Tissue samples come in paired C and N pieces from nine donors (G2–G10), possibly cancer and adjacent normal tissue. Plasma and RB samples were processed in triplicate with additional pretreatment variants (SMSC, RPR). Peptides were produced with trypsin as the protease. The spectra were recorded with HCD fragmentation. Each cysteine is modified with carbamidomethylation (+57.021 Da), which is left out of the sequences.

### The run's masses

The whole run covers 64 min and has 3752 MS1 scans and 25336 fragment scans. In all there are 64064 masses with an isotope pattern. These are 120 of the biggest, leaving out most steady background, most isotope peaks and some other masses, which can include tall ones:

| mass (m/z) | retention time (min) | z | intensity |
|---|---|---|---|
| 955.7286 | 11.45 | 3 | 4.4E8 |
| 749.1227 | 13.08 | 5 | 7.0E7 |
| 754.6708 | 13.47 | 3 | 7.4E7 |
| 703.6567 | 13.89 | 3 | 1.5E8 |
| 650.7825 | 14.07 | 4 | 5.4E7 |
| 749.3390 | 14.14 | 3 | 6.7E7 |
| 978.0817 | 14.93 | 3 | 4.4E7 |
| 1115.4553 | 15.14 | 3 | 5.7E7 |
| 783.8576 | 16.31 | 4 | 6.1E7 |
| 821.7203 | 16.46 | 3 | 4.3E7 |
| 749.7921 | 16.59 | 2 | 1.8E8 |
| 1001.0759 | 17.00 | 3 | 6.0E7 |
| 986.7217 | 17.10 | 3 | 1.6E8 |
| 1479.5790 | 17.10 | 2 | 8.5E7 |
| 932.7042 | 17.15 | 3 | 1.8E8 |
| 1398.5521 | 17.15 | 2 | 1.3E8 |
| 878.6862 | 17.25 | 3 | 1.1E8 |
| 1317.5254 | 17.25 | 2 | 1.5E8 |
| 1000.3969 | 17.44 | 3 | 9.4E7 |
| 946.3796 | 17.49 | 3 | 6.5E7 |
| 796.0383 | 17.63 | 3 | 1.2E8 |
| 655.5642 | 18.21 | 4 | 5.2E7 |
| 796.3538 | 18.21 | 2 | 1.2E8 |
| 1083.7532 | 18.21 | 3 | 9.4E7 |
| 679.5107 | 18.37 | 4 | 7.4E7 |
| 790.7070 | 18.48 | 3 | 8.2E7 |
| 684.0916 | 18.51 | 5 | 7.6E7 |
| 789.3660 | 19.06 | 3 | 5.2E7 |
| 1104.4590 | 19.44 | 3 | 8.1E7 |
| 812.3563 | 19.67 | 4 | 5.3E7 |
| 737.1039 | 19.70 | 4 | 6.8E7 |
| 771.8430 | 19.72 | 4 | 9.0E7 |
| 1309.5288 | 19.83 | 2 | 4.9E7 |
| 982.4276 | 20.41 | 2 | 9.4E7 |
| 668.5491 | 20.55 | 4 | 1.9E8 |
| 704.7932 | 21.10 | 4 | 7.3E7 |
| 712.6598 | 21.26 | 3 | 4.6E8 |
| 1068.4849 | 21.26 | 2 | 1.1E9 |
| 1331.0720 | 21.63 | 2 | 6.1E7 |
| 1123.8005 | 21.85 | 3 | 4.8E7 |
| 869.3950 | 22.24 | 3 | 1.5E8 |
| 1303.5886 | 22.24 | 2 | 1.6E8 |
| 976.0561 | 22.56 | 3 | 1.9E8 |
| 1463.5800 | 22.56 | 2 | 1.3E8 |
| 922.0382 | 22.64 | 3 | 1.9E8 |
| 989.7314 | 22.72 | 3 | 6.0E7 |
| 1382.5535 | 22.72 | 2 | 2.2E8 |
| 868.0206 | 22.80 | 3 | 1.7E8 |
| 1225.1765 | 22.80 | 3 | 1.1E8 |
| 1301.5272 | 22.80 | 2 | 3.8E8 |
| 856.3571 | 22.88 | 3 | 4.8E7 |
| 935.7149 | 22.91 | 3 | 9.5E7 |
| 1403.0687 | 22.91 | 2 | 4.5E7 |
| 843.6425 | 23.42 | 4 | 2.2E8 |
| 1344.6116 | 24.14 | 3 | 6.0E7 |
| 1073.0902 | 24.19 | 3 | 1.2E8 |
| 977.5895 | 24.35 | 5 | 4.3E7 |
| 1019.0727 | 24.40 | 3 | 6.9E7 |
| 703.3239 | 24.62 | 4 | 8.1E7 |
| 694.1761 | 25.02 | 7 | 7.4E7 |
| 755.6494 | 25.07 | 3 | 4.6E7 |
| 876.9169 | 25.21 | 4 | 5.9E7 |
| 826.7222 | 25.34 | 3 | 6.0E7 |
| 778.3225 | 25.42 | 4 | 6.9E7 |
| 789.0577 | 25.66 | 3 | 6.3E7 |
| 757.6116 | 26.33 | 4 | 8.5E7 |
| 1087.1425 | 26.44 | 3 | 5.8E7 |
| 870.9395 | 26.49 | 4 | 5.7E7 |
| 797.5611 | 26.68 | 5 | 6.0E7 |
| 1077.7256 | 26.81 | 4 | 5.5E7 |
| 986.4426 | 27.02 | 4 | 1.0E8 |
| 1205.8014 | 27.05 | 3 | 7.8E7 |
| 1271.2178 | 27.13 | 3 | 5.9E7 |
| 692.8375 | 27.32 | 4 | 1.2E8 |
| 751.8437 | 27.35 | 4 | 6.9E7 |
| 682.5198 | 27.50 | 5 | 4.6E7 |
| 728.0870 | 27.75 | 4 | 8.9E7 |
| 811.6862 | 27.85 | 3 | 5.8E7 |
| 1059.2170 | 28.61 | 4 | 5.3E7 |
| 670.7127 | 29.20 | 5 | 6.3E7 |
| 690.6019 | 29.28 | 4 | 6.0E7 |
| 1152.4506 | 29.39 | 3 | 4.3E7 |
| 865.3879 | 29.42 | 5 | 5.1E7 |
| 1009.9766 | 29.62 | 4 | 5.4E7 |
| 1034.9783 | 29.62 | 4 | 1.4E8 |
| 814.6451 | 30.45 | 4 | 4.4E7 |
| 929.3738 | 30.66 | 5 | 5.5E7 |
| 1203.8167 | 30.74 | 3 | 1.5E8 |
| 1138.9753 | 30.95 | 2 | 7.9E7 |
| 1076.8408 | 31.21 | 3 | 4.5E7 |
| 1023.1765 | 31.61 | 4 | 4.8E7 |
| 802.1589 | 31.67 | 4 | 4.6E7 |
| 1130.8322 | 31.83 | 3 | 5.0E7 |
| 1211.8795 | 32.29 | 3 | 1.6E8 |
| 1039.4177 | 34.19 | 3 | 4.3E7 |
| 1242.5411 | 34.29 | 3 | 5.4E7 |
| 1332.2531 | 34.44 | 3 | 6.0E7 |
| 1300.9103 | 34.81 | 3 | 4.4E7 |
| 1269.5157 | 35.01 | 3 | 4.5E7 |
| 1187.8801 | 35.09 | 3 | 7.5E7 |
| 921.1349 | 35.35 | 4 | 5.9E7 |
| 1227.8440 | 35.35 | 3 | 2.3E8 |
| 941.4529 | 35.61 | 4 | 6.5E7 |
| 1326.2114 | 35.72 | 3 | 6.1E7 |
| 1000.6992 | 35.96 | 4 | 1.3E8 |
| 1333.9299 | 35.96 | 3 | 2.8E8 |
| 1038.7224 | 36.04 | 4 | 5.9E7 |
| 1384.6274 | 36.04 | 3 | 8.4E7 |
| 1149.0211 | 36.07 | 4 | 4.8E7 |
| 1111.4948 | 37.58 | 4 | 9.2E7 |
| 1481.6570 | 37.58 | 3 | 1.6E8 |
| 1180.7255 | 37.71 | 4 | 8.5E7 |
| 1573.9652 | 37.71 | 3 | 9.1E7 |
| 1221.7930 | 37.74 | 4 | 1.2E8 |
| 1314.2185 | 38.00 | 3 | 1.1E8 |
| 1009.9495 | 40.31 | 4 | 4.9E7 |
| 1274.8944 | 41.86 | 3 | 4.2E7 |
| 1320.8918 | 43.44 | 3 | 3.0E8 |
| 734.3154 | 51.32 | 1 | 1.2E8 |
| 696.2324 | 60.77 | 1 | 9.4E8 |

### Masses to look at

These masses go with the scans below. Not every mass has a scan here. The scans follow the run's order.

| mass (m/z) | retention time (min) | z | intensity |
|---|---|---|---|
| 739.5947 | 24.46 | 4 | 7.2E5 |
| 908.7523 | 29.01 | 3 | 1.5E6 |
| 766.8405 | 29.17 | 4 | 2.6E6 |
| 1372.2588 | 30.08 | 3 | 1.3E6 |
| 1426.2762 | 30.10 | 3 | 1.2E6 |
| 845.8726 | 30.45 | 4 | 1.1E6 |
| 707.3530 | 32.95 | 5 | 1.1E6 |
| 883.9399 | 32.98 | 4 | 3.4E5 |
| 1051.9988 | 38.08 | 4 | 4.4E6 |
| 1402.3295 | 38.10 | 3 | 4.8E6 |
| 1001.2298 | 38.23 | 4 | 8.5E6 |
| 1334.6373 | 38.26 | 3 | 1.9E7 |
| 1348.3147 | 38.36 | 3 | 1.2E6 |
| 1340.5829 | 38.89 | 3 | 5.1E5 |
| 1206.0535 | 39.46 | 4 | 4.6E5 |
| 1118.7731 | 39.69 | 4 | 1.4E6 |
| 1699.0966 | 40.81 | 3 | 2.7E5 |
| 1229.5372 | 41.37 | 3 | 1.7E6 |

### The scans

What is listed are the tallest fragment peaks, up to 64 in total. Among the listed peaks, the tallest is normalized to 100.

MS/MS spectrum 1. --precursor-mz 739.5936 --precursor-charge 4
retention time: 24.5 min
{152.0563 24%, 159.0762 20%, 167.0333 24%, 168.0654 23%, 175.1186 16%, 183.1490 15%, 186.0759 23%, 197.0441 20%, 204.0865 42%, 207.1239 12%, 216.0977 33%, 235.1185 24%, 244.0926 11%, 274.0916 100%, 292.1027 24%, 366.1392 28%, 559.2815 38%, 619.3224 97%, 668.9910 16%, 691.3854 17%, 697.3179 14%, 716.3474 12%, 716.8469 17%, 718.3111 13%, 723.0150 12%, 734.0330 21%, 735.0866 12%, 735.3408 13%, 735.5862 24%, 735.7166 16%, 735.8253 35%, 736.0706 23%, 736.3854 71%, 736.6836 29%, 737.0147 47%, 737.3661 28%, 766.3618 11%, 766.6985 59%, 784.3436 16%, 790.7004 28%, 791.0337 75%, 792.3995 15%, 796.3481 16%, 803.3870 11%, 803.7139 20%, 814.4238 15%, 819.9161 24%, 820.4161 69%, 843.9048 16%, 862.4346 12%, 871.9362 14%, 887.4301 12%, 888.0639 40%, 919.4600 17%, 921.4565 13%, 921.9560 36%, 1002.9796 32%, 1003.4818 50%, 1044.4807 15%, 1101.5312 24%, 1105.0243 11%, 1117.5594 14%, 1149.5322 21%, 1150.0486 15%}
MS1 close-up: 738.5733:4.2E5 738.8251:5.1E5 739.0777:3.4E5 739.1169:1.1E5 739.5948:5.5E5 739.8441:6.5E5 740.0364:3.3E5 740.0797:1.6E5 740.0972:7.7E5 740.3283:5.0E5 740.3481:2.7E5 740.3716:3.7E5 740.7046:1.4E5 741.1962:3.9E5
Call: TGGAGGEQPLDDDDGVPHPPRPGSGAAASGGR
Conf.: 0.90
Assignments:
{152.0563 24% (?), 159.0762 20% (b2), 167.0333 24% (?), 168.0654 23% (?), 175.1186 16% (y1), 183.1490 15% (?), 186.0759 23% (?), 197.0441 20% (?), 204.0865 42% (?), 207.1239 12% (?), 216.0977 33% (b3), 235.1185 24% (?), 244.0926 11% (internal GGE), 274.0916 100% (?), 292.1027 24% (?), 366.1392 28% (?), 559.2815 38% (?), 619.3224 97% (y14++), 668.9910 16% (?), 691.3854 17% (?), 697.3179 14% (?), 716.3474 12% (?), 716.8469 17% (?), 718.3111 13% (?), 723.0150 12% (?), 734.0330 21% (?), 735.0866 12% (p-H2O++++), 735.3408 13% (p-NH3++++), 735.5862 24% (p-NH3++++ M+1), 735.7166 16% (?), 735.8253 35% (?), 736.0706 23% (?), 736.3854 71% (y16++), 736.6836 29% (?), 737.0147 47% (?), 737.3661 28% (?), 766.3618 11% (?), 766.6985 59% (y24+++), 784.3436 16% (?), 790.7004 28% (?), 791.0337 75% (?), 792.3995 15% (?), 796.3481 16% (?), 803.3870 11% (?), 803.7139 20% (?), 814.4238 15% (y18++), 819.9161 24% (?), 820.4161 69% (?), 843.9048 16% (?), 862.4346 12% (?), 871.9362 14% (y19++), 887.4301 12% (y11), 888.0639 40% (?), 919.4600 17% (?), 921.4565 13% (?), 921.9560 36% (?), 1002.9796 32% (?), 1003.4818 50% (?), 1044.4807 15% (y22++), 1101.5312 24% (?), 1105.0243 11% (?), 1117.5594 14% (?), 1149.5322 21% (?), 1150.0486 15% (?)}

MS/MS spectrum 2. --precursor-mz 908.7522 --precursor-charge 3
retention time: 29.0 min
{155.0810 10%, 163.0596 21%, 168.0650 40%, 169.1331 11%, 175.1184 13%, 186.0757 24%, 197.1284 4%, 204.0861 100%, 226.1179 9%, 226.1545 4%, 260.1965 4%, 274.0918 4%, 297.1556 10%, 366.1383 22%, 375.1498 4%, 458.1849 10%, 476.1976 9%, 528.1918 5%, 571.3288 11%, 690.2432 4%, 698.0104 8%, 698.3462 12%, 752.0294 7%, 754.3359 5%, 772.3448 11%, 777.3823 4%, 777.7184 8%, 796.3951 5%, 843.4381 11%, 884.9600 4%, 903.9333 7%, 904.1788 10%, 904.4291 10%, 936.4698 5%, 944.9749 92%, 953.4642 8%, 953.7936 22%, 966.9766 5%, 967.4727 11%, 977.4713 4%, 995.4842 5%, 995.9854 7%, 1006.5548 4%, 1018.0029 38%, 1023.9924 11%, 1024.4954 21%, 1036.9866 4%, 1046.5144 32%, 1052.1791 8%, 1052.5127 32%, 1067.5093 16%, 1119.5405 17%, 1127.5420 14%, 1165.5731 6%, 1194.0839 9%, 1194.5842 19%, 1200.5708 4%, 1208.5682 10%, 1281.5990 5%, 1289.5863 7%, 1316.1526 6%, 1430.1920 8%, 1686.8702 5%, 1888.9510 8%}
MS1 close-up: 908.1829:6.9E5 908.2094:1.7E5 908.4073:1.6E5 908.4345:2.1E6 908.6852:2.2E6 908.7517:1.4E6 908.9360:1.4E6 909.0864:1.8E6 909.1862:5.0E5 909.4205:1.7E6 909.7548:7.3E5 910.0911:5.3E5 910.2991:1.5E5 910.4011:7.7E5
Call: no peptide assigned

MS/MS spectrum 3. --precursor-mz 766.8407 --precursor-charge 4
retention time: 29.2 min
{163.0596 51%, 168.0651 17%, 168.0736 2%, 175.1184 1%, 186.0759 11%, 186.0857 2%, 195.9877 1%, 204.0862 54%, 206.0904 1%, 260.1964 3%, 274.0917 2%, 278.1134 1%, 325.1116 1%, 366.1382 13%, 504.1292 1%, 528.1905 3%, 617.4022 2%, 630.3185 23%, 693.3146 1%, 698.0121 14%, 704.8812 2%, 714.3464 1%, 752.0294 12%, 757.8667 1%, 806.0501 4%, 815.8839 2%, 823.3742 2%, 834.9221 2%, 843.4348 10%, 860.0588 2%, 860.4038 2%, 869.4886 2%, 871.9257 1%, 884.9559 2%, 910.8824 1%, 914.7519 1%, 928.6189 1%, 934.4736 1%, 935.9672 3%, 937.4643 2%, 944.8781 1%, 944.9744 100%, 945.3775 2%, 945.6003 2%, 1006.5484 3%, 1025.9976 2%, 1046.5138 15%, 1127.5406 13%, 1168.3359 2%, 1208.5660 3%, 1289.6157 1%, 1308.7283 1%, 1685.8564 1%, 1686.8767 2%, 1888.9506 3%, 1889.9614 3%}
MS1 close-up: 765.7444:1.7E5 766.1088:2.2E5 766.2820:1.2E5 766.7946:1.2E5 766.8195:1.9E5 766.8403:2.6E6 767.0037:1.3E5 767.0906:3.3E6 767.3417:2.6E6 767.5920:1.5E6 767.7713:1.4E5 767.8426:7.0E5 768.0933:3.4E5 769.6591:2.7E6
Call: YN[Glycan:HexNAc2Hex6]TSTLHHDIMLLK
Conf.: 0.90
Assignments:
{163.0596 51% (?), 168.0651 17% (oxonium HexNAc-2H2O), 168.0736 2% (?), 175.1184 1% (?), 186.0759 11% (oxonium HexNAc-H2O), 186.0857 2% (?), 195.9877 1% (?), 204.0862 54% (oxonium HexNAc), 206.0904 1% (?), 260.1964 3% (y2), 274.0917 2% (?), 278.1134 1% (b2), 325.1116 1% (?), 366.1382 13% (oxonium HexHexNAc), 504.1292 1% (?), 528.1905 3% (oxonium Hex2HexNAc), 617.4022 2% (y5), 630.3185 23% (Y1+++), 693.3146 1% (?), 698.0121 14% (Y2+++), 704.8812 2% (y12++), 714.3464 1% (?), 752.0294 12% (Y3+++), 757.8667 1% (?), 806.0501 4% (Y4+++), 815.8839 2% (?), 823.3742 2% (?), 834.9221 2% (?), 843.4348 10% (Y0++), 860.0588 2% (Y5+++), 860.4038 2% (?), 869.4886 2% (y7), 871.9257 1% (?), 884.9559 2% (?), 910.8824 1% (?), 914.7519 1% (?), 928.6189 1% (?), 934.4736 1% (?), 935.9672 3% (?), 937.4643 2% (?), 944.8781 1% (?), 944.9744 100% (Y1++), 945.3775 2% (?), 945.6003 2% (?), 1006.5484 3% (y8), 1025.9976 2% (?), 1046.5138 15% (Y2++), 1127.5406 13% (Y3++), 1168.3359 2% (?), 1208.5660 3% (Y4++), 1289.6157 1% (?), 1308.7283 1% (?), 1685.8564 1% (Y0), 1686.8767 2% (?), 1888.9506 3% (Y1), 1889.9614 3% (Y1 M+1)}

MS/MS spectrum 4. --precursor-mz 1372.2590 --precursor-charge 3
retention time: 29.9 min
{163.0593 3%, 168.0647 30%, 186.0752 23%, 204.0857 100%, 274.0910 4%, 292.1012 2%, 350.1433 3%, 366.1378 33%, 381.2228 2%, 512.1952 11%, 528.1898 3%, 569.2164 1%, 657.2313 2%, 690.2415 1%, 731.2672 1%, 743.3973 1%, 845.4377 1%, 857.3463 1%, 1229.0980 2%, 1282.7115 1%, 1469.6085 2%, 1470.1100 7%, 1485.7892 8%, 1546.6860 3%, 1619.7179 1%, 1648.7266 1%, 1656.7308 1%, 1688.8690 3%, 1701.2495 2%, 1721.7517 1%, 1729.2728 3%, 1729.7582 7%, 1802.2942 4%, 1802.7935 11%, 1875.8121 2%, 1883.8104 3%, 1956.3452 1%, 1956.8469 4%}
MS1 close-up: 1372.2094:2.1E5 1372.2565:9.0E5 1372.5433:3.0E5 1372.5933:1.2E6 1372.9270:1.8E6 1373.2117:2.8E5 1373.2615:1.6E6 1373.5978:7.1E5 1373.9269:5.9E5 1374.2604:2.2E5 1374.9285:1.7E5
Call: none found

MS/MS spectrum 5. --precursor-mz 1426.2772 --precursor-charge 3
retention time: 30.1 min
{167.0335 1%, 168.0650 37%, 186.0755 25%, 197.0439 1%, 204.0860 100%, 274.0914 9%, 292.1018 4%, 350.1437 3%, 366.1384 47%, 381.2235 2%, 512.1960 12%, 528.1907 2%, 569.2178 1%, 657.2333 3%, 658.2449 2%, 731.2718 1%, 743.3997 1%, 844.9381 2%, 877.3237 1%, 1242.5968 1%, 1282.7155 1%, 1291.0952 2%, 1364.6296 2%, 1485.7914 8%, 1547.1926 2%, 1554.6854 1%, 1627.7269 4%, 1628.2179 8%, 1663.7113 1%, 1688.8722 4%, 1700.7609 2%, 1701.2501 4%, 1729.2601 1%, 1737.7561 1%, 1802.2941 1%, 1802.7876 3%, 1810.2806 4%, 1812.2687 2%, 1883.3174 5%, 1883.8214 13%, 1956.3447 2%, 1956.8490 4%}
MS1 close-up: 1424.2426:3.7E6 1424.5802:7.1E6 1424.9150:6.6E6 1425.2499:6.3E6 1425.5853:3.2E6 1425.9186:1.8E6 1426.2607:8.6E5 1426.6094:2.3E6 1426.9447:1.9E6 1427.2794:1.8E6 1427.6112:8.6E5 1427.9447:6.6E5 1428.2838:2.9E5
Call: not identified

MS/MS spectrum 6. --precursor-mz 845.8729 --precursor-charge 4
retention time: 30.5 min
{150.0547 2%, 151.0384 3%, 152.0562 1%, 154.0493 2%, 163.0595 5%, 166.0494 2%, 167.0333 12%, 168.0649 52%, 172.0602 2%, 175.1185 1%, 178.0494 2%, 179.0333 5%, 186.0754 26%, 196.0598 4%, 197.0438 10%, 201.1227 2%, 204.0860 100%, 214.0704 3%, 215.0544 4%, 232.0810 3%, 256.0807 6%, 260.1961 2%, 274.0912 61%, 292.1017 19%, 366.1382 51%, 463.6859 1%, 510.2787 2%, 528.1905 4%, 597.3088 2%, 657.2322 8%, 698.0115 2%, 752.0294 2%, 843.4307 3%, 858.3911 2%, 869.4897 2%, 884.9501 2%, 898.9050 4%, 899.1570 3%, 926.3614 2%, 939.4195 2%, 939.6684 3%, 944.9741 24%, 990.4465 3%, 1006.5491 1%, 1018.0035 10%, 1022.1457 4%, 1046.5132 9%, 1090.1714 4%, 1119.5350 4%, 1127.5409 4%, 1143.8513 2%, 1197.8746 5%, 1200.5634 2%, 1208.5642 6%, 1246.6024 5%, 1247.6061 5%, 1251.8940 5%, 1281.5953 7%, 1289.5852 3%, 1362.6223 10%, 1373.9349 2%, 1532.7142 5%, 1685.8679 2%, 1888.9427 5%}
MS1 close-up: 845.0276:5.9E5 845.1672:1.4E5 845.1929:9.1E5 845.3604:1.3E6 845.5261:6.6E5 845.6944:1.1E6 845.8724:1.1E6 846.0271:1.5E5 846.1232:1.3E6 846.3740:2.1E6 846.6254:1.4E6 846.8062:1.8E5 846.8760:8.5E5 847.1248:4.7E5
Call: YN[Glycan:HexNAc3Hex4Fuc1NeuAc1]TSTLHHDIMLLK
Conf.: 0.90
Assignments:
{150.0547 2% (?), 151.0384 3% (?), 152.0562 1% (?), 154.0493 2% (?), 163.0595 5% (?), 166.0494 2% (?), 167.0333 12% (?), 168.0649 52% (oxonium HexNAc-2H2O), 172.0602 2% (?), 175.1185 1% (?), 178.0494 2% (?), 179.0333 5% (?), 186.0754 26% (oxonium HexNAc-H2O), 196.0598 4% (?), 197.0438 10% (?), 201.1227 2% (?), 204.0860 100% (oxonium HexNAc), 214.0704 3% (?), 215.0544 4% (?), 232.0810 3% (?), 256.0807 6% (?), 260.1961 2% (y2), 274.0912 61% (oxonium NeuAc-H2O), 292.1017 19% (oxonium NeuAc), 366.1382 51% (oxonium HexHexNAc), 463.6859 1% (?), 510.2787 2% (?), 528.1905 4% (oxonium Hex2HexNAc), 597.3088 2% (?), 657.2322 8% (oxonium HexHexNAcNeuAc), 698.0115 2% (Y2+++), 752.0294 2% (Y3+++), 843.4307 3% (Y0++), 858.3911 2% (?), 869.4897 2% (y7), 884.9501 2% (?), 898.9050 4% (?), 899.1570 3% (?), 926.3614 2% (?), 939.4195 2% (?), 939.6684 3% (?), 944.9741 24% (Y1++), 990.4465 3% (?), 1006.5491 1% (y8), 1018.0035 10% (Y1+Fuc++), 1022.1457 4% (?), 1046.5132 9% (Y2++), 1090.1714 4% (?), 1119.5350 4% (Y2+Fuc++), 1127.5409 4% (Y3++), 1143.8513 2% (?), 1197.8746 5% (?), 1200.5634 2% (?), 1208.5642 6% (Y4++), 1246.6024 5% (?), 1247.6061 5% (?), 1251.8940 5% (?), 1281.5953 7% (?), 1289.5852 3% (Y5++), 1362.6223 10% (?), 1373.9349 2% (?), 1532.7142 5% (?), 1685.8679 2% (Y0), 1888.9427 5% (Y1)}

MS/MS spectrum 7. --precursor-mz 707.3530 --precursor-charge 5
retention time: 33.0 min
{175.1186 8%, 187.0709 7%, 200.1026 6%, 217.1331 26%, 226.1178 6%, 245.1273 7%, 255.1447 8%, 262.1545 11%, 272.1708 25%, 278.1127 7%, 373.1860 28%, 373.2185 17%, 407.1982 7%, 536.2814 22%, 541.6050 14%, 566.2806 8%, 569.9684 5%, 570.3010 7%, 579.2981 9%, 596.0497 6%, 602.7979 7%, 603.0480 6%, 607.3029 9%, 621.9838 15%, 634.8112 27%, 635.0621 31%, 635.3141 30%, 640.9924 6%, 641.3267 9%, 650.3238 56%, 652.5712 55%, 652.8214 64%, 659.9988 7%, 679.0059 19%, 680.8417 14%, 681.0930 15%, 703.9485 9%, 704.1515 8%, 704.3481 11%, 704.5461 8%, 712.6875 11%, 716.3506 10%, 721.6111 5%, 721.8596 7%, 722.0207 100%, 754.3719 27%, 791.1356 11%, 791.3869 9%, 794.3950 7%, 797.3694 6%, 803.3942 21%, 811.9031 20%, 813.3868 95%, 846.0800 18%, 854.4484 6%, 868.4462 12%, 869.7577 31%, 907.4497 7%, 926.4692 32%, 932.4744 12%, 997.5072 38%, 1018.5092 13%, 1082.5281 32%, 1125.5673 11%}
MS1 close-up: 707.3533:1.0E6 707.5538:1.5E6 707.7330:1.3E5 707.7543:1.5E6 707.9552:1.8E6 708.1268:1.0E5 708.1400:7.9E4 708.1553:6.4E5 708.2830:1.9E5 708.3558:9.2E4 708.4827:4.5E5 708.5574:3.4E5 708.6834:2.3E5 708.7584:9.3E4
Call: SSNKPQRPVFTHENIQGGGEPFQALYNYTPR
Conf.: 0.99
Assignments:
{175.1186 8% (y1), 187.0709 7% (internal GE), 200.1026 6% (b4-H2O++), 217.1331 26% (internal PF-CO), 226.1178 6% (internal PQ), 245.1273 7% (internal PF), 255.1447 8% (y2-NH3), 262.1545 11% (?), 272.1708 25% (y2), 278.1127 7% (internal YN), 373.1860 28% (internal PFQ), 373.2185 17% (y3), 407.1982 7% (y6++), 536.2814 22% (y4), 541.6050 14% (b14+++), 566.2806 8% (?), 569.9684 5% (?), 570.3010 7% (?), 579.2981 9% (b15+++), 596.0497 6% (?), 602.7979 7% (?), 603.0480 6% (?), 607.3029 9% (?), 621.9838 15% (b16+++), 634.8112 27% (?), 635.0621 31% (?), 635.3141 30% (?), 640.9924 6% (b17+++), 641.3267 9% (b17+++ M+1), 650.3238 56% (y5), 652.5712 55% (?), 652.8214 64% (?), 659.9988 7% (b18+++), 679.0059 19% (b19+++), 680.8417 14% (?), 681.0930 15% (?), 703.9485 9% (p-NH3^5), 704.1515 8% (p-NH3^5 M+1), 704.3481 11% (p-NH3^5 M+2), 704.5461 8% (p-NH3^5 M+3), 712.6875 11% (?), 716.3506 10% (?), 721.6111 5% (?), 721.8596 7% (?), 722.0207 100% (b20+++), 754.3719 27% (b21+++), 791.1356 11% (?), 791.3869 9% (?), 794.3950 7% (?), 797.3694 6% (?), 803.3942 21% (b22+++), 811.9031 20% (b14++), 813.3868 95% (y6), 846.0800 18% (b23+++), 854.4484 6% (?), 868.4462 12% (b15++), 869.7577 31% (b24+++), 907.4497 7% (b25+++), 926.4692 32% (y7), 932.4744 12% (b16++), 997.5072 38% (y8), 1018.5092 13% (?), 1082.5281 32% (b20++), 1125.5673 11% (y9)}

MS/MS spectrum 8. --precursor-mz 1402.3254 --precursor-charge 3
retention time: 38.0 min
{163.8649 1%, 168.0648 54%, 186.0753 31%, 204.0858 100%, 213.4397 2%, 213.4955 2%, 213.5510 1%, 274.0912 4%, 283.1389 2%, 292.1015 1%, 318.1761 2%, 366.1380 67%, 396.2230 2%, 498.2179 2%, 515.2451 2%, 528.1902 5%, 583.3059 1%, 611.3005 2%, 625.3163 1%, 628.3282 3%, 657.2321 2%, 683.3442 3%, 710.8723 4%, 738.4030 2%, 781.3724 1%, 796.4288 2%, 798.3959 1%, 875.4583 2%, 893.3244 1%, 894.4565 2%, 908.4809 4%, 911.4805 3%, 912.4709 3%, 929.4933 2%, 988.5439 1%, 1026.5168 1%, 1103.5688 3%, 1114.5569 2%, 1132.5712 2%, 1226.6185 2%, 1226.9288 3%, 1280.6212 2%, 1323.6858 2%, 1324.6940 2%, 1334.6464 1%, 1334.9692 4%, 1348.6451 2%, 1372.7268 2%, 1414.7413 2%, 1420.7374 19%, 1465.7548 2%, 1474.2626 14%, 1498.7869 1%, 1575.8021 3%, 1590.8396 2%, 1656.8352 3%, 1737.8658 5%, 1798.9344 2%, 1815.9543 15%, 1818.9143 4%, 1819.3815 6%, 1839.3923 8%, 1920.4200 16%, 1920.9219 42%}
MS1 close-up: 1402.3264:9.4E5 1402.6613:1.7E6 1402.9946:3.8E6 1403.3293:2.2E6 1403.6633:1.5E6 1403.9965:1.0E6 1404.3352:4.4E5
Call: IADTNITSIPQGLPPSLTELHLDGNK carrying about 1461 Da of N-glycan of unsettled composition
Conf.: 0.90
Assignments:
{163.8649 1% (?), 168.0648 54% (oxonium HexNAc-2H2O), 186.0753 31% (oxonium HexNAc-H2O), 204.0858 100% (oxonium HexNAc), 213.4397 2% (?), 213.4955 2% (?), 213.5510 1% (?), 274.0912 4% (?), 283.1389 2% (internal PQG), 292.1015 1% (?), 318.1761 2% (y3), 366.1380 67% (oxonium HexHexNAc), 396.2230 2% (internal IPQG), 498.2179 2% (b5-NH3), 515.2451 2% (b5), 528.1902 5% (oxonium Hex2HexNAc), 583.3059 1% (?), 611.3005 2% (b6-NH3), 625.3163 1% (internal PPSLTE), 628.3282 3% (b6), 657.2321 2% (?), 683.3442 3% (y6), 710.8723 4% (y13++), 738.4030 2% (?), 781.3724 1% (?), 796.4288 2% (y7), 798.3959 1% (b8-H2O), 875.4583 2% (?), 893.3244 1% (?), 894.4565 2% (?), 908.4809 4% (y17++), 911.4805 3% (b9-H2O), 912.4709 3% (b9-NH3), 929.4933 2% (b9), 988.5439 1% (?), 1026.5168 1% (y9), 1103.5688 3% (?), 1114.5569 2% (?), 1132.5712 2% (?), 1226.6185 2% (?), 1226.9288 3% (?), 1280.6212 2% (?), 1323.6858 2% (y12), 1324.6940 2% (y12 M+1), 1334.6464 1% (?), 1334.9692 4% (?), 1348.6451 2% (?), 1372.7268 2% (Y0++), 1414.7413 2% (?), 1420.7374 19% (y13), 1465.7548 2% (?), 1474.2626 14% (Y1++), 1498.7869 1% (?), 1575.8021 3% (Y2++), 1590.8396 2% (y15), 1656.8352 3% (Y3++), 1737.8658 5% (Y4++), 1798.9344 2% (y17-NH3), 1815.9543 15% (y17), 1818.9143 4% (?), 1819.3815 6% (?), 1839.3923 8% (?), 1920.4200 16% (?), 1920.9219 42% (?)}

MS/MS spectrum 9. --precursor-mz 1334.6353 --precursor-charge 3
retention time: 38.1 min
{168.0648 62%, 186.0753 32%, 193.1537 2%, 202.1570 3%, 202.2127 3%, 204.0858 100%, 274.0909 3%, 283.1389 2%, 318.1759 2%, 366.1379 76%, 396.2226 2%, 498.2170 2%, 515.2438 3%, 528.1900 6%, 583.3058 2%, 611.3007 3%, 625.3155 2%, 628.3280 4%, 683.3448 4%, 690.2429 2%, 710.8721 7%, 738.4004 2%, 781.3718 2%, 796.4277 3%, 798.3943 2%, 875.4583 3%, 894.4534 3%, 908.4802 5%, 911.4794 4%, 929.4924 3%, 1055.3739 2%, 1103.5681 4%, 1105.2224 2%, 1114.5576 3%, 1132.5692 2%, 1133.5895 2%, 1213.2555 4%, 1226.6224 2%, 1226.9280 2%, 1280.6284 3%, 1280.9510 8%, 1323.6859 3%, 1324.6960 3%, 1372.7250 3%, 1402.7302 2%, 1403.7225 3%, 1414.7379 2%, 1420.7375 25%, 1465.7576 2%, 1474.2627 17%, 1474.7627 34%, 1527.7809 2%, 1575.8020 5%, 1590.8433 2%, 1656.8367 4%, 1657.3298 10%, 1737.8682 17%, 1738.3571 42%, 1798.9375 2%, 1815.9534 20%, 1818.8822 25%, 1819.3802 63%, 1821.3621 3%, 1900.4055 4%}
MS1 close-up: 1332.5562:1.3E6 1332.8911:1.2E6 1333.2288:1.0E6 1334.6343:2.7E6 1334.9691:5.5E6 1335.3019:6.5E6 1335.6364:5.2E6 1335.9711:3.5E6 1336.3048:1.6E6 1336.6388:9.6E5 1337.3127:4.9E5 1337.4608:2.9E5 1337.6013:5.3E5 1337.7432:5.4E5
Call: IADTNITSIPQGLPPSLTELHLDGNK with an N-glycan of about 1257 Da, composition not settled
Conf.: 0.90
Assignments:
{168.0648 62% (oxonium HexNAc-2H2O), 186.0753 32% (oxonium HexNAc-H2O), 193.1537 2% (?), 202.1570 3% (?), 202.2127 3% (?), 204.0858 100% (oxonium HexNAc), 274.0909 3% (?), 283.1389 2% (internal PQG), 318.1759 2% (y3), 366.1379 76% (oxonium HexHexNAc), 396.2226 2% (internal IPQG), 498.2170 2% (b5-NH3), 515.2438 3% (b5), 528.1900 6% (oxonium Hex2HexNAc), 583.3058 2% (?), 611.3007 3% (b6-NH3), 625.3155 2% (internal PPSLTE), 628.3280 4% (b6), 683.3448 4% (y6), 690.2429 2% (?), 710.8721 7% (y13++), 738.4004 2% (?), 781.3718 2% (?), 796.4277 3% (y7), 798.3943 2% (b8-H2O), 875.4583 3% (?), 894.4534 3% (?), 908.4802 5% (y17++), 911.4794 4% (b9-H2O), 929.4924 3% (b9), 1055.3739 2% (?), 1103.5681 4% (?), 1105.2224 2% (?), 1114.5576 3% (?), 1132.5692 2% (?), 1133.5895 2% (?), 1213.2555 4% (?), 1226.6224 2% (y11), 1226.9280 2% (?), 1280.6284 3% (?), 1280.9510 8% (?), 1323.6859 3% (y12), 1324.6960 3% (b13), 1372.7250 3% (Y0++), 1402.7302 2% (y13-H2O), 1403.7225 3% (y13-NH3), 1414.7379 2% (?), 1420.7375 25% (y13), 1465.7576 2% (?), 1474.2627 17% (Y1++), 1474.7627 34% (Y1++ M+1), 1527.7809 2% (?), 1575.8020 5% (Y2++), 1590.8433 2% (y15), 1656.8367 4% (Y3++), 1657.3298 10% (Y3++ M+1), 1737.8682 17% (?), 1738.3571 42% (?), 1798.9375 2% (y17-NH3), 1815.9534 20% (y17), 1818.8822 25% (Y5++), 1819.3802 63% (Y5++ M+1), 1821.3621 3% (?), 1900.4055 4% (?)}

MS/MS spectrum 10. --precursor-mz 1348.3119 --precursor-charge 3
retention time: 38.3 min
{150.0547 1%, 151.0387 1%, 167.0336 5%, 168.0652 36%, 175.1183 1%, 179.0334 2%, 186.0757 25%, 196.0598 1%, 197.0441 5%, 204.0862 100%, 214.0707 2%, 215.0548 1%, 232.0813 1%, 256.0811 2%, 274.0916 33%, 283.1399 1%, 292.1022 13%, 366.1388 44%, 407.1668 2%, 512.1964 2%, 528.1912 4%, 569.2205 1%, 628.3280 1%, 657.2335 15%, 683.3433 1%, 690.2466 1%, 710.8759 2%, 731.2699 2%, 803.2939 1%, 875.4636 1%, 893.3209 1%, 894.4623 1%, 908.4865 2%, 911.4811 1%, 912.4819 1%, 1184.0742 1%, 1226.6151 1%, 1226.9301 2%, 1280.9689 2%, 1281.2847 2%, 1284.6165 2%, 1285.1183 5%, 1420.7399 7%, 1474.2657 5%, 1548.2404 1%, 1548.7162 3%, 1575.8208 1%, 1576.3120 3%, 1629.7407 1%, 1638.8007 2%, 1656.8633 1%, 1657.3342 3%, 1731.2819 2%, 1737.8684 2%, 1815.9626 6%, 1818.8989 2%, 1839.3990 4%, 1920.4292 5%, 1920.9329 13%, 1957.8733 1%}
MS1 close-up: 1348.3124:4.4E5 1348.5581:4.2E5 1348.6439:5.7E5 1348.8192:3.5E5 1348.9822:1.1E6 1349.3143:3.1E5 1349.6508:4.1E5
Call: IADTNITSIPQGLPPSLTELHLDGNK with an N-glycan of about 1298 Da, composition not settled
Conf.: 0.90
Assignments:
{150.0547 1% (?), 151.0387 1% (?), 167.0336 5% (?), 168.0652 36% (oxonium HexNAc-2H2O), 175.1183 1% (?), 179.0334 2% (?), 186.0757 25% (oxonium HexNAc-H2O), 196.0598 1% (?), 197.0441 5% (?), 204.0862 100% (oxonium HexNAc), 214.0707 2% (?), 215.0548 1% (?), 232.0813 1% (?), 256.0811 2% (?), 274.0916 33% (?), 283.1399 1% (internal PQG), 292.1022 13% (?), 366.1388 44% (oxonium HexHexNAc), 407.1668 2% (?), 512.1964 2% (?), 528.1912 4% (oxonium Hex2HexNAc), 569.2205 1% (?), 628.3280 1% (b6), 657.2335 15% (?), 683.3433 1% (y6), 690.2466 1% (?), 710.8759 2% (y13++), 731.2699 2% (?), 803.2939 1% (?), 875.4636 1% (?), 893.3209 1% (?), 894.4623 1% (?), 908.4865 2% (y17++), 911.4811 1% (b9-H2O), 912.4819 1% (b9-NH3), 1184.0742 1% (?), 1226.6151 1% (y11), 1226.9301 2% (?), 1280.9689 2% (?), 1281.2847 2% (?), 1284.6165 2% (?), 1285.1183 5% (?), 1420.7399 7% (y13), 1474.2657 5% (Y1++), 1548.2404 1% (?), 1548.7162 3% (?), 1575.8208 1% (Y2++), 1576.3120 3% (Y2++ M+1), 1629.7407 1% (?), 1638.8007 2% (?), 1656.8633 1% (?), 1657.3342 3% (?), 1731.2819 2% (?), 1737.8684 2% (Y4++), 1815.9626 6% (y17), 1818.8989 2% (Y5++), 1839.3990 4% (?), 1920.4292 5% (?), 1920.9329 13% (?), 1957.8733 1% (?)}

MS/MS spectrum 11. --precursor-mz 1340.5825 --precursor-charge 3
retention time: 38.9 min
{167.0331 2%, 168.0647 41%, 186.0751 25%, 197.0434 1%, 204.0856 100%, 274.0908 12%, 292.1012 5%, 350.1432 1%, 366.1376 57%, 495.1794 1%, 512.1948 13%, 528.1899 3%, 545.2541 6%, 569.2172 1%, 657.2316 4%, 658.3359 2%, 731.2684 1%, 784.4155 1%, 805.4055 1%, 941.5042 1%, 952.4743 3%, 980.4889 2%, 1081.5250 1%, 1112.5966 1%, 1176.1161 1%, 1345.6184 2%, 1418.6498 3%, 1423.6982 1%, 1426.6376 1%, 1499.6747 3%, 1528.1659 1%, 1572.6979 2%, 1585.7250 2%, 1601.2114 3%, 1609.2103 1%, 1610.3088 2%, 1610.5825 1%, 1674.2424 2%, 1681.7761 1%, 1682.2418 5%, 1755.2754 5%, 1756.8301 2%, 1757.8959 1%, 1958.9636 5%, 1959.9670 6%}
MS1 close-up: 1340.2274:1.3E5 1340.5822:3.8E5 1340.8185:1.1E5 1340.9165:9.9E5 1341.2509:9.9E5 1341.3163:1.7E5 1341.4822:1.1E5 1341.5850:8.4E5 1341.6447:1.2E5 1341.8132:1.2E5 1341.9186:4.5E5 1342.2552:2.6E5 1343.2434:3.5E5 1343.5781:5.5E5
Call: no confident match

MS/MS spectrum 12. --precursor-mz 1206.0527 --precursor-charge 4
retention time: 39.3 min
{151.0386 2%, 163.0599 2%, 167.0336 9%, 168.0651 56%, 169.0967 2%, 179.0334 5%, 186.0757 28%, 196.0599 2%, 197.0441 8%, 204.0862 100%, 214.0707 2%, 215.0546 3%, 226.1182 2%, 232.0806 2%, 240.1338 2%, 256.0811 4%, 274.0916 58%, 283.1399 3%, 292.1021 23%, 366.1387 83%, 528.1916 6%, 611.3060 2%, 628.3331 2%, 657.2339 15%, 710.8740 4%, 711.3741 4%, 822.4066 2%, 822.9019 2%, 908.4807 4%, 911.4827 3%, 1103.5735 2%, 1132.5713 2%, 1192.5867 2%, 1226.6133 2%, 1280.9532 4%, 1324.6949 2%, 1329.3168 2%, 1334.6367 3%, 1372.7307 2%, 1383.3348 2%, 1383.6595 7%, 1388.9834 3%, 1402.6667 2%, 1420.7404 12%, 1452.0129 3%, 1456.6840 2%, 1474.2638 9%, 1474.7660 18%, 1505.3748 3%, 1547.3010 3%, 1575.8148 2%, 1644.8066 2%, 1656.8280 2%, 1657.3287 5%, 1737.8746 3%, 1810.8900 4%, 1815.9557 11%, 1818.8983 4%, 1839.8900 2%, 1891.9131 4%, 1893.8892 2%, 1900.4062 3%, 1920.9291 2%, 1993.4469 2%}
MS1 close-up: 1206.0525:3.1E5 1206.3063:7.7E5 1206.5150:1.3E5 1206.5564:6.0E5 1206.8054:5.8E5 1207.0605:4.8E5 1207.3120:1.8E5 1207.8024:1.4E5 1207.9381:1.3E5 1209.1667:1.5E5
Call: not identified

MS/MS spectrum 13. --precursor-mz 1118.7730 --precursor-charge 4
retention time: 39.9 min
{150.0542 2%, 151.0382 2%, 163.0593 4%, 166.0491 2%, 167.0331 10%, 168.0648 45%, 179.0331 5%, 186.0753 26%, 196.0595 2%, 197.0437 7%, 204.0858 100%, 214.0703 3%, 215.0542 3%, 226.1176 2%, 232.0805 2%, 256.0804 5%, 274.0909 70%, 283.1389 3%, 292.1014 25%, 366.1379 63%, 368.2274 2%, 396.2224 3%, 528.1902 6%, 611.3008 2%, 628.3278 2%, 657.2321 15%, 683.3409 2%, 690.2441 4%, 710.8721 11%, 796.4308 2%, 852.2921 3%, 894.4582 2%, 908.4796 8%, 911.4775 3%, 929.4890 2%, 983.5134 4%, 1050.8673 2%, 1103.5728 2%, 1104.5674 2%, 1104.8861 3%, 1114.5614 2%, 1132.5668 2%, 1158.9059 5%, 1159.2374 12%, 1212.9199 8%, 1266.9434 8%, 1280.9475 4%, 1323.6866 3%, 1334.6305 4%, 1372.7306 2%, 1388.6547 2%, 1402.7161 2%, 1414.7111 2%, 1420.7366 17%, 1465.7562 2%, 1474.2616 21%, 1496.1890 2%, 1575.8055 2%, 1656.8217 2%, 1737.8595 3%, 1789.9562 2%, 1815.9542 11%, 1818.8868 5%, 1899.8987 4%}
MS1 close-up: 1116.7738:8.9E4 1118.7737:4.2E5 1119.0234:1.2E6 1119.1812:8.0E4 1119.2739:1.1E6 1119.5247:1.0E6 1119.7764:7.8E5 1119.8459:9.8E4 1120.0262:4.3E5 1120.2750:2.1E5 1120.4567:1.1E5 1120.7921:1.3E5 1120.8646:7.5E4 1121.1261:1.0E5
Call: IADTNITSIPQGLPPSLTELHLDGNK carrying about 1728 Da of N-glycan of unsettled composition
Conf.: 0.90
Assignments:
{150.0542 2% (?), 151.0382 2% (?), 163.0593 4% (?), 166.0491 2% (?), 167.0331 10% (?), 168.0648 45% (oxonium HexNAc-2H2O), 179.0331 5% (?), 186.0753 26% (oxonium HexNAc-H2O), 196.0595 2% (?), 197.0437 7% (?), 204.0858 100% (oxonium HexNAc), 214.0703 3% (?), 215.0542 3% (?), 226.1176 2% (internal PQ), 232.0805 2% (?), 256.0804 5% (?), 274.0909 70% (?), 283.1389 3% (internal PQG), 292.1014 25% (?), 366.1379 63% (oxonium HexHexNAc), 368.2274 2% (?), 396.2224 3% (internal IPQG), 528.1902 6% (oxonium Hex2HexNAc), 611.3008 2% (b6-NH3), 628.3278 2% (b6), 657.2321 15% (?), 683.3409 2% (y6), 690.2441 4% (?), 710.8721 11% (y13++), 796.4308 2% (y7), 852.2921 3% (?), 894.4582 2% (?), 908.4796 8% (y17++), 911.4775 3% (b9-H2O), 929.4890 2% (b9), 983.5134 4% (?), 1050.8673 2% (Y2+++), 1103.5728 2% (?), 1104.5674 2% (?), 1104.8861 3% (Y3+++), 1114.5614 2% (?), 1132.5668 2% (?), 1158.9059 5% (Y4+++), 1159.2374 12% (Y4+++ M+1), 1212.9199 8% (Y5+++), 1266.9434 8% (?), 1280.9475 4% (?), 1323.6866 3% (y12), 1334.6305 4% (?), 1372.7306 2% (Y0++), 1388.6547 2% (?), 1402.7161 2% (y13-H2O), 1414.7111 2% (?), 1420.7366 17% (y13), 1465.7562 2% (?), 1474.2616 21% (Y1++), 1496.1890 2% (?), 1575.8055 2% (Y2++), 1656.8217 2% (Y3++), 1737.8595 3% (Y4++), 1789.9562 2% (?), 1815.9542 11% (y17), 1818.8868 5% (Y5++), 1899.8987 4% (?)}

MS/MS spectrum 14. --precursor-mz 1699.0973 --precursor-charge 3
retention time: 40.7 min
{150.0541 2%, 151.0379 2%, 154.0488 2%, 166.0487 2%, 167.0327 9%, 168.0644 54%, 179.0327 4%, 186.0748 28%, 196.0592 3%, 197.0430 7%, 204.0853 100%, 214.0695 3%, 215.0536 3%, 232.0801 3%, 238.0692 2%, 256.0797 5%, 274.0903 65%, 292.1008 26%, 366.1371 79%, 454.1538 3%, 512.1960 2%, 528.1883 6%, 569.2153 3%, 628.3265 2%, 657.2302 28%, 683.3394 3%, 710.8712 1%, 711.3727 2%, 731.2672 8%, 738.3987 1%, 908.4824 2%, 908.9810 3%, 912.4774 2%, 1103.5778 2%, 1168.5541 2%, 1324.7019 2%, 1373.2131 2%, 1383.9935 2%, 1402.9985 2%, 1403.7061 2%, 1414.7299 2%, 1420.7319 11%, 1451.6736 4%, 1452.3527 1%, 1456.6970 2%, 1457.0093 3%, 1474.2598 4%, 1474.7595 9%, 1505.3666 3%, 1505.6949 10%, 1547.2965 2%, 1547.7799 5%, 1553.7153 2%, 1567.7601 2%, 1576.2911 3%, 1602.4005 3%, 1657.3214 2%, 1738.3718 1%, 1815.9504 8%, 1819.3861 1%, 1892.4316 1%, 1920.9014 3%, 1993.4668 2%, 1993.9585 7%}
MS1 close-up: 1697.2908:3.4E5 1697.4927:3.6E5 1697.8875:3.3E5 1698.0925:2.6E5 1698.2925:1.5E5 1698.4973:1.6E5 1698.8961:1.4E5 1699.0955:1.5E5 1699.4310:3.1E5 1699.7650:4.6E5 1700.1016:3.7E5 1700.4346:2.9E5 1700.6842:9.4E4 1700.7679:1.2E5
Call: not identified

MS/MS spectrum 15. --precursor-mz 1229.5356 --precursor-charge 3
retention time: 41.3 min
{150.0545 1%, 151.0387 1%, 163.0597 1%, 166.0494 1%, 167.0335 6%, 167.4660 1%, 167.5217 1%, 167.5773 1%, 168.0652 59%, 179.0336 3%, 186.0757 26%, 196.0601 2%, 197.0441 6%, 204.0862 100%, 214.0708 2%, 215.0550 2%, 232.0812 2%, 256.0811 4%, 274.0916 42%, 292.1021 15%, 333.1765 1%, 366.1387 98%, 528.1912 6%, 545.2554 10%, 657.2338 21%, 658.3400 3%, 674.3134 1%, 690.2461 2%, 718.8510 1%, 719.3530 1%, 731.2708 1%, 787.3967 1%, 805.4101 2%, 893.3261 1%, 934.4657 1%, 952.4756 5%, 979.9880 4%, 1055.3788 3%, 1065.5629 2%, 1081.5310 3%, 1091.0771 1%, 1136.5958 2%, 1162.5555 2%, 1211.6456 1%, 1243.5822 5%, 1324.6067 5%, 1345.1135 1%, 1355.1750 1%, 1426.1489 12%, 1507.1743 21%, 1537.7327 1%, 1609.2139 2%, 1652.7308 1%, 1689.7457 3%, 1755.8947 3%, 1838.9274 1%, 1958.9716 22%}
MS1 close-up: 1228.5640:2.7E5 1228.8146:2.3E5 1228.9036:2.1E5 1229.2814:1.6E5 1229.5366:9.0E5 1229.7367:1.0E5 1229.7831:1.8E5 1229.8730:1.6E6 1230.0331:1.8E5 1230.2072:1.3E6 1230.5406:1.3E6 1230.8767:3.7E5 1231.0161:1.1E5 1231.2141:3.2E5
Call: YLGNATAIFFLPDEGK with an N-glycan of about 1931 Da, composition not settled
Conf.: 0.90
Assignments:
{150.0545 1% (?), 151.0387 1% (?), 163.0597 1% (?), 166.0494 1% (?), 167.0335 6% (?), 167.4660 1% (?), 167.5217 1% (?), 167.5773 1% (?), 168.0652 59% (oxonium HexNAc-2H2O), 179.0336 3% (?), 186.0757 26% (oxonium HexNAc-H2O), 196.0601 2% (?), 197.0441 6% (?), 204.0862 100% (oxonium HexNAc), 214.0708 2% (?), 215.0550 2% (?), 232.0812 2% (?), 256.0811 4% (?), 274.0916 42% (?), 292.1021 15% (?), 333.1765 1% (y3), 366.1387 98% (oxonium HexHexNAc), 528.1912 6% (oxonium Hex2HexNAc), 545.2554 10% (y5), 657.2338 21% (?), 658.3400 3% (y6), 674.3134 1% (b7-NH3), 690.2461 2% (?), 718.8510 1% (?), 719.3530 1% (?), 731.2708 1% (?), 787.3967 1% (b8-NH3), 805.4101 2% (y7), 893.3261 1% (?), 934.4657 1% (b9-NH3), 952.4756 5% (y8), 979.9880 4% (Y1++), 1055.3788 3% (?), 1065.5629 2% (y9), 1081.5310 3% (b10-NH3), 1091.0771 1% (?), 1136.5958 2% (y10), 1162.5555 2% (Y3++), 1211.6456 1% (b11), 1243.5822 5% (Y4++), 1324.6067 5% (Y5++), 1345.1135 1% (?), 1355.1750 1% (?), 1426.1489 12% (?), 1507.1743 21% (?), 1537.7327 1% (?), 1609.2139 2% (?), 1652.7308 1% (?), 1689.7457 3% (?), 1755.8947 3% (Y0), 1838.9274 1% (?), 1958.9716 22% (Y1)}

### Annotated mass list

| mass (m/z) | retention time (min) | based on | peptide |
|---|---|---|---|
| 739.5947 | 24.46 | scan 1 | TGGAGGEQPLDDDDGVPHPPRPGSGAAASGGR |
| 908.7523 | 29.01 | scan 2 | unassigned |
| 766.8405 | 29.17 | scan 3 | YN[Glycan:HexNAc2Hex6]TSTLHHDIMLLK |
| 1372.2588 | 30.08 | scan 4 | unassigned |
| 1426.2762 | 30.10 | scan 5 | unassigned |
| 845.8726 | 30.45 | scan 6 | YN[Glycan:HexNAc3Hex4Fuc1NeuAc1]TSTLHHDIMLLK |
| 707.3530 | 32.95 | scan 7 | SSNKPQRPVFTHENIQGGGEPFQALYNYTPR |
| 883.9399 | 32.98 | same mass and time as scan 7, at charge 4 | SSNKPQRPVFTHENIQGGGEPFQALYNYTPR |
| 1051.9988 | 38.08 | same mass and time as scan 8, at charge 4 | IADTNITSIPQGLPPSLTELHLDGNK, glycosylated (about 1461 Da of glycan, composition uncertain) |
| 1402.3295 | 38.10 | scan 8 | IADTNITSIPQGLPPSLTELHLDGNK with an N-glycan of about 1461 Da, composition not settled |
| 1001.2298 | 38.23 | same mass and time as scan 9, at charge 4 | IADTNITSIPQGLPPSLTELHLDGNK plus an N-glycan near 1257 Da; its composition is open |
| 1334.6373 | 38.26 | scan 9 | IADTNITSIPQGLPPSLTELHLDGNK plus an N-glycan near 1257 Da; its composition is open |
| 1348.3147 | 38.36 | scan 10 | IADTNITSIPQGLPPSLTELHLDGNK carrying about 1298 Da of N-glycan of unsettled composition |
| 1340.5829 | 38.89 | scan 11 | unassigned |
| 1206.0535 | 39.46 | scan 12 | unassigned |
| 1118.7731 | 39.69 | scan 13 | IADTNITSIPQGLPPSLTELHLDGNK, glycosylated (about 1728 Da of glycan, composition uncertain) |
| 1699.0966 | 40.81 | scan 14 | unassigned |
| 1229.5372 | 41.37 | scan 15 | YLGNATAIFFLPDEGK carrying about 1931 Da of N-glycan of unsettled composition |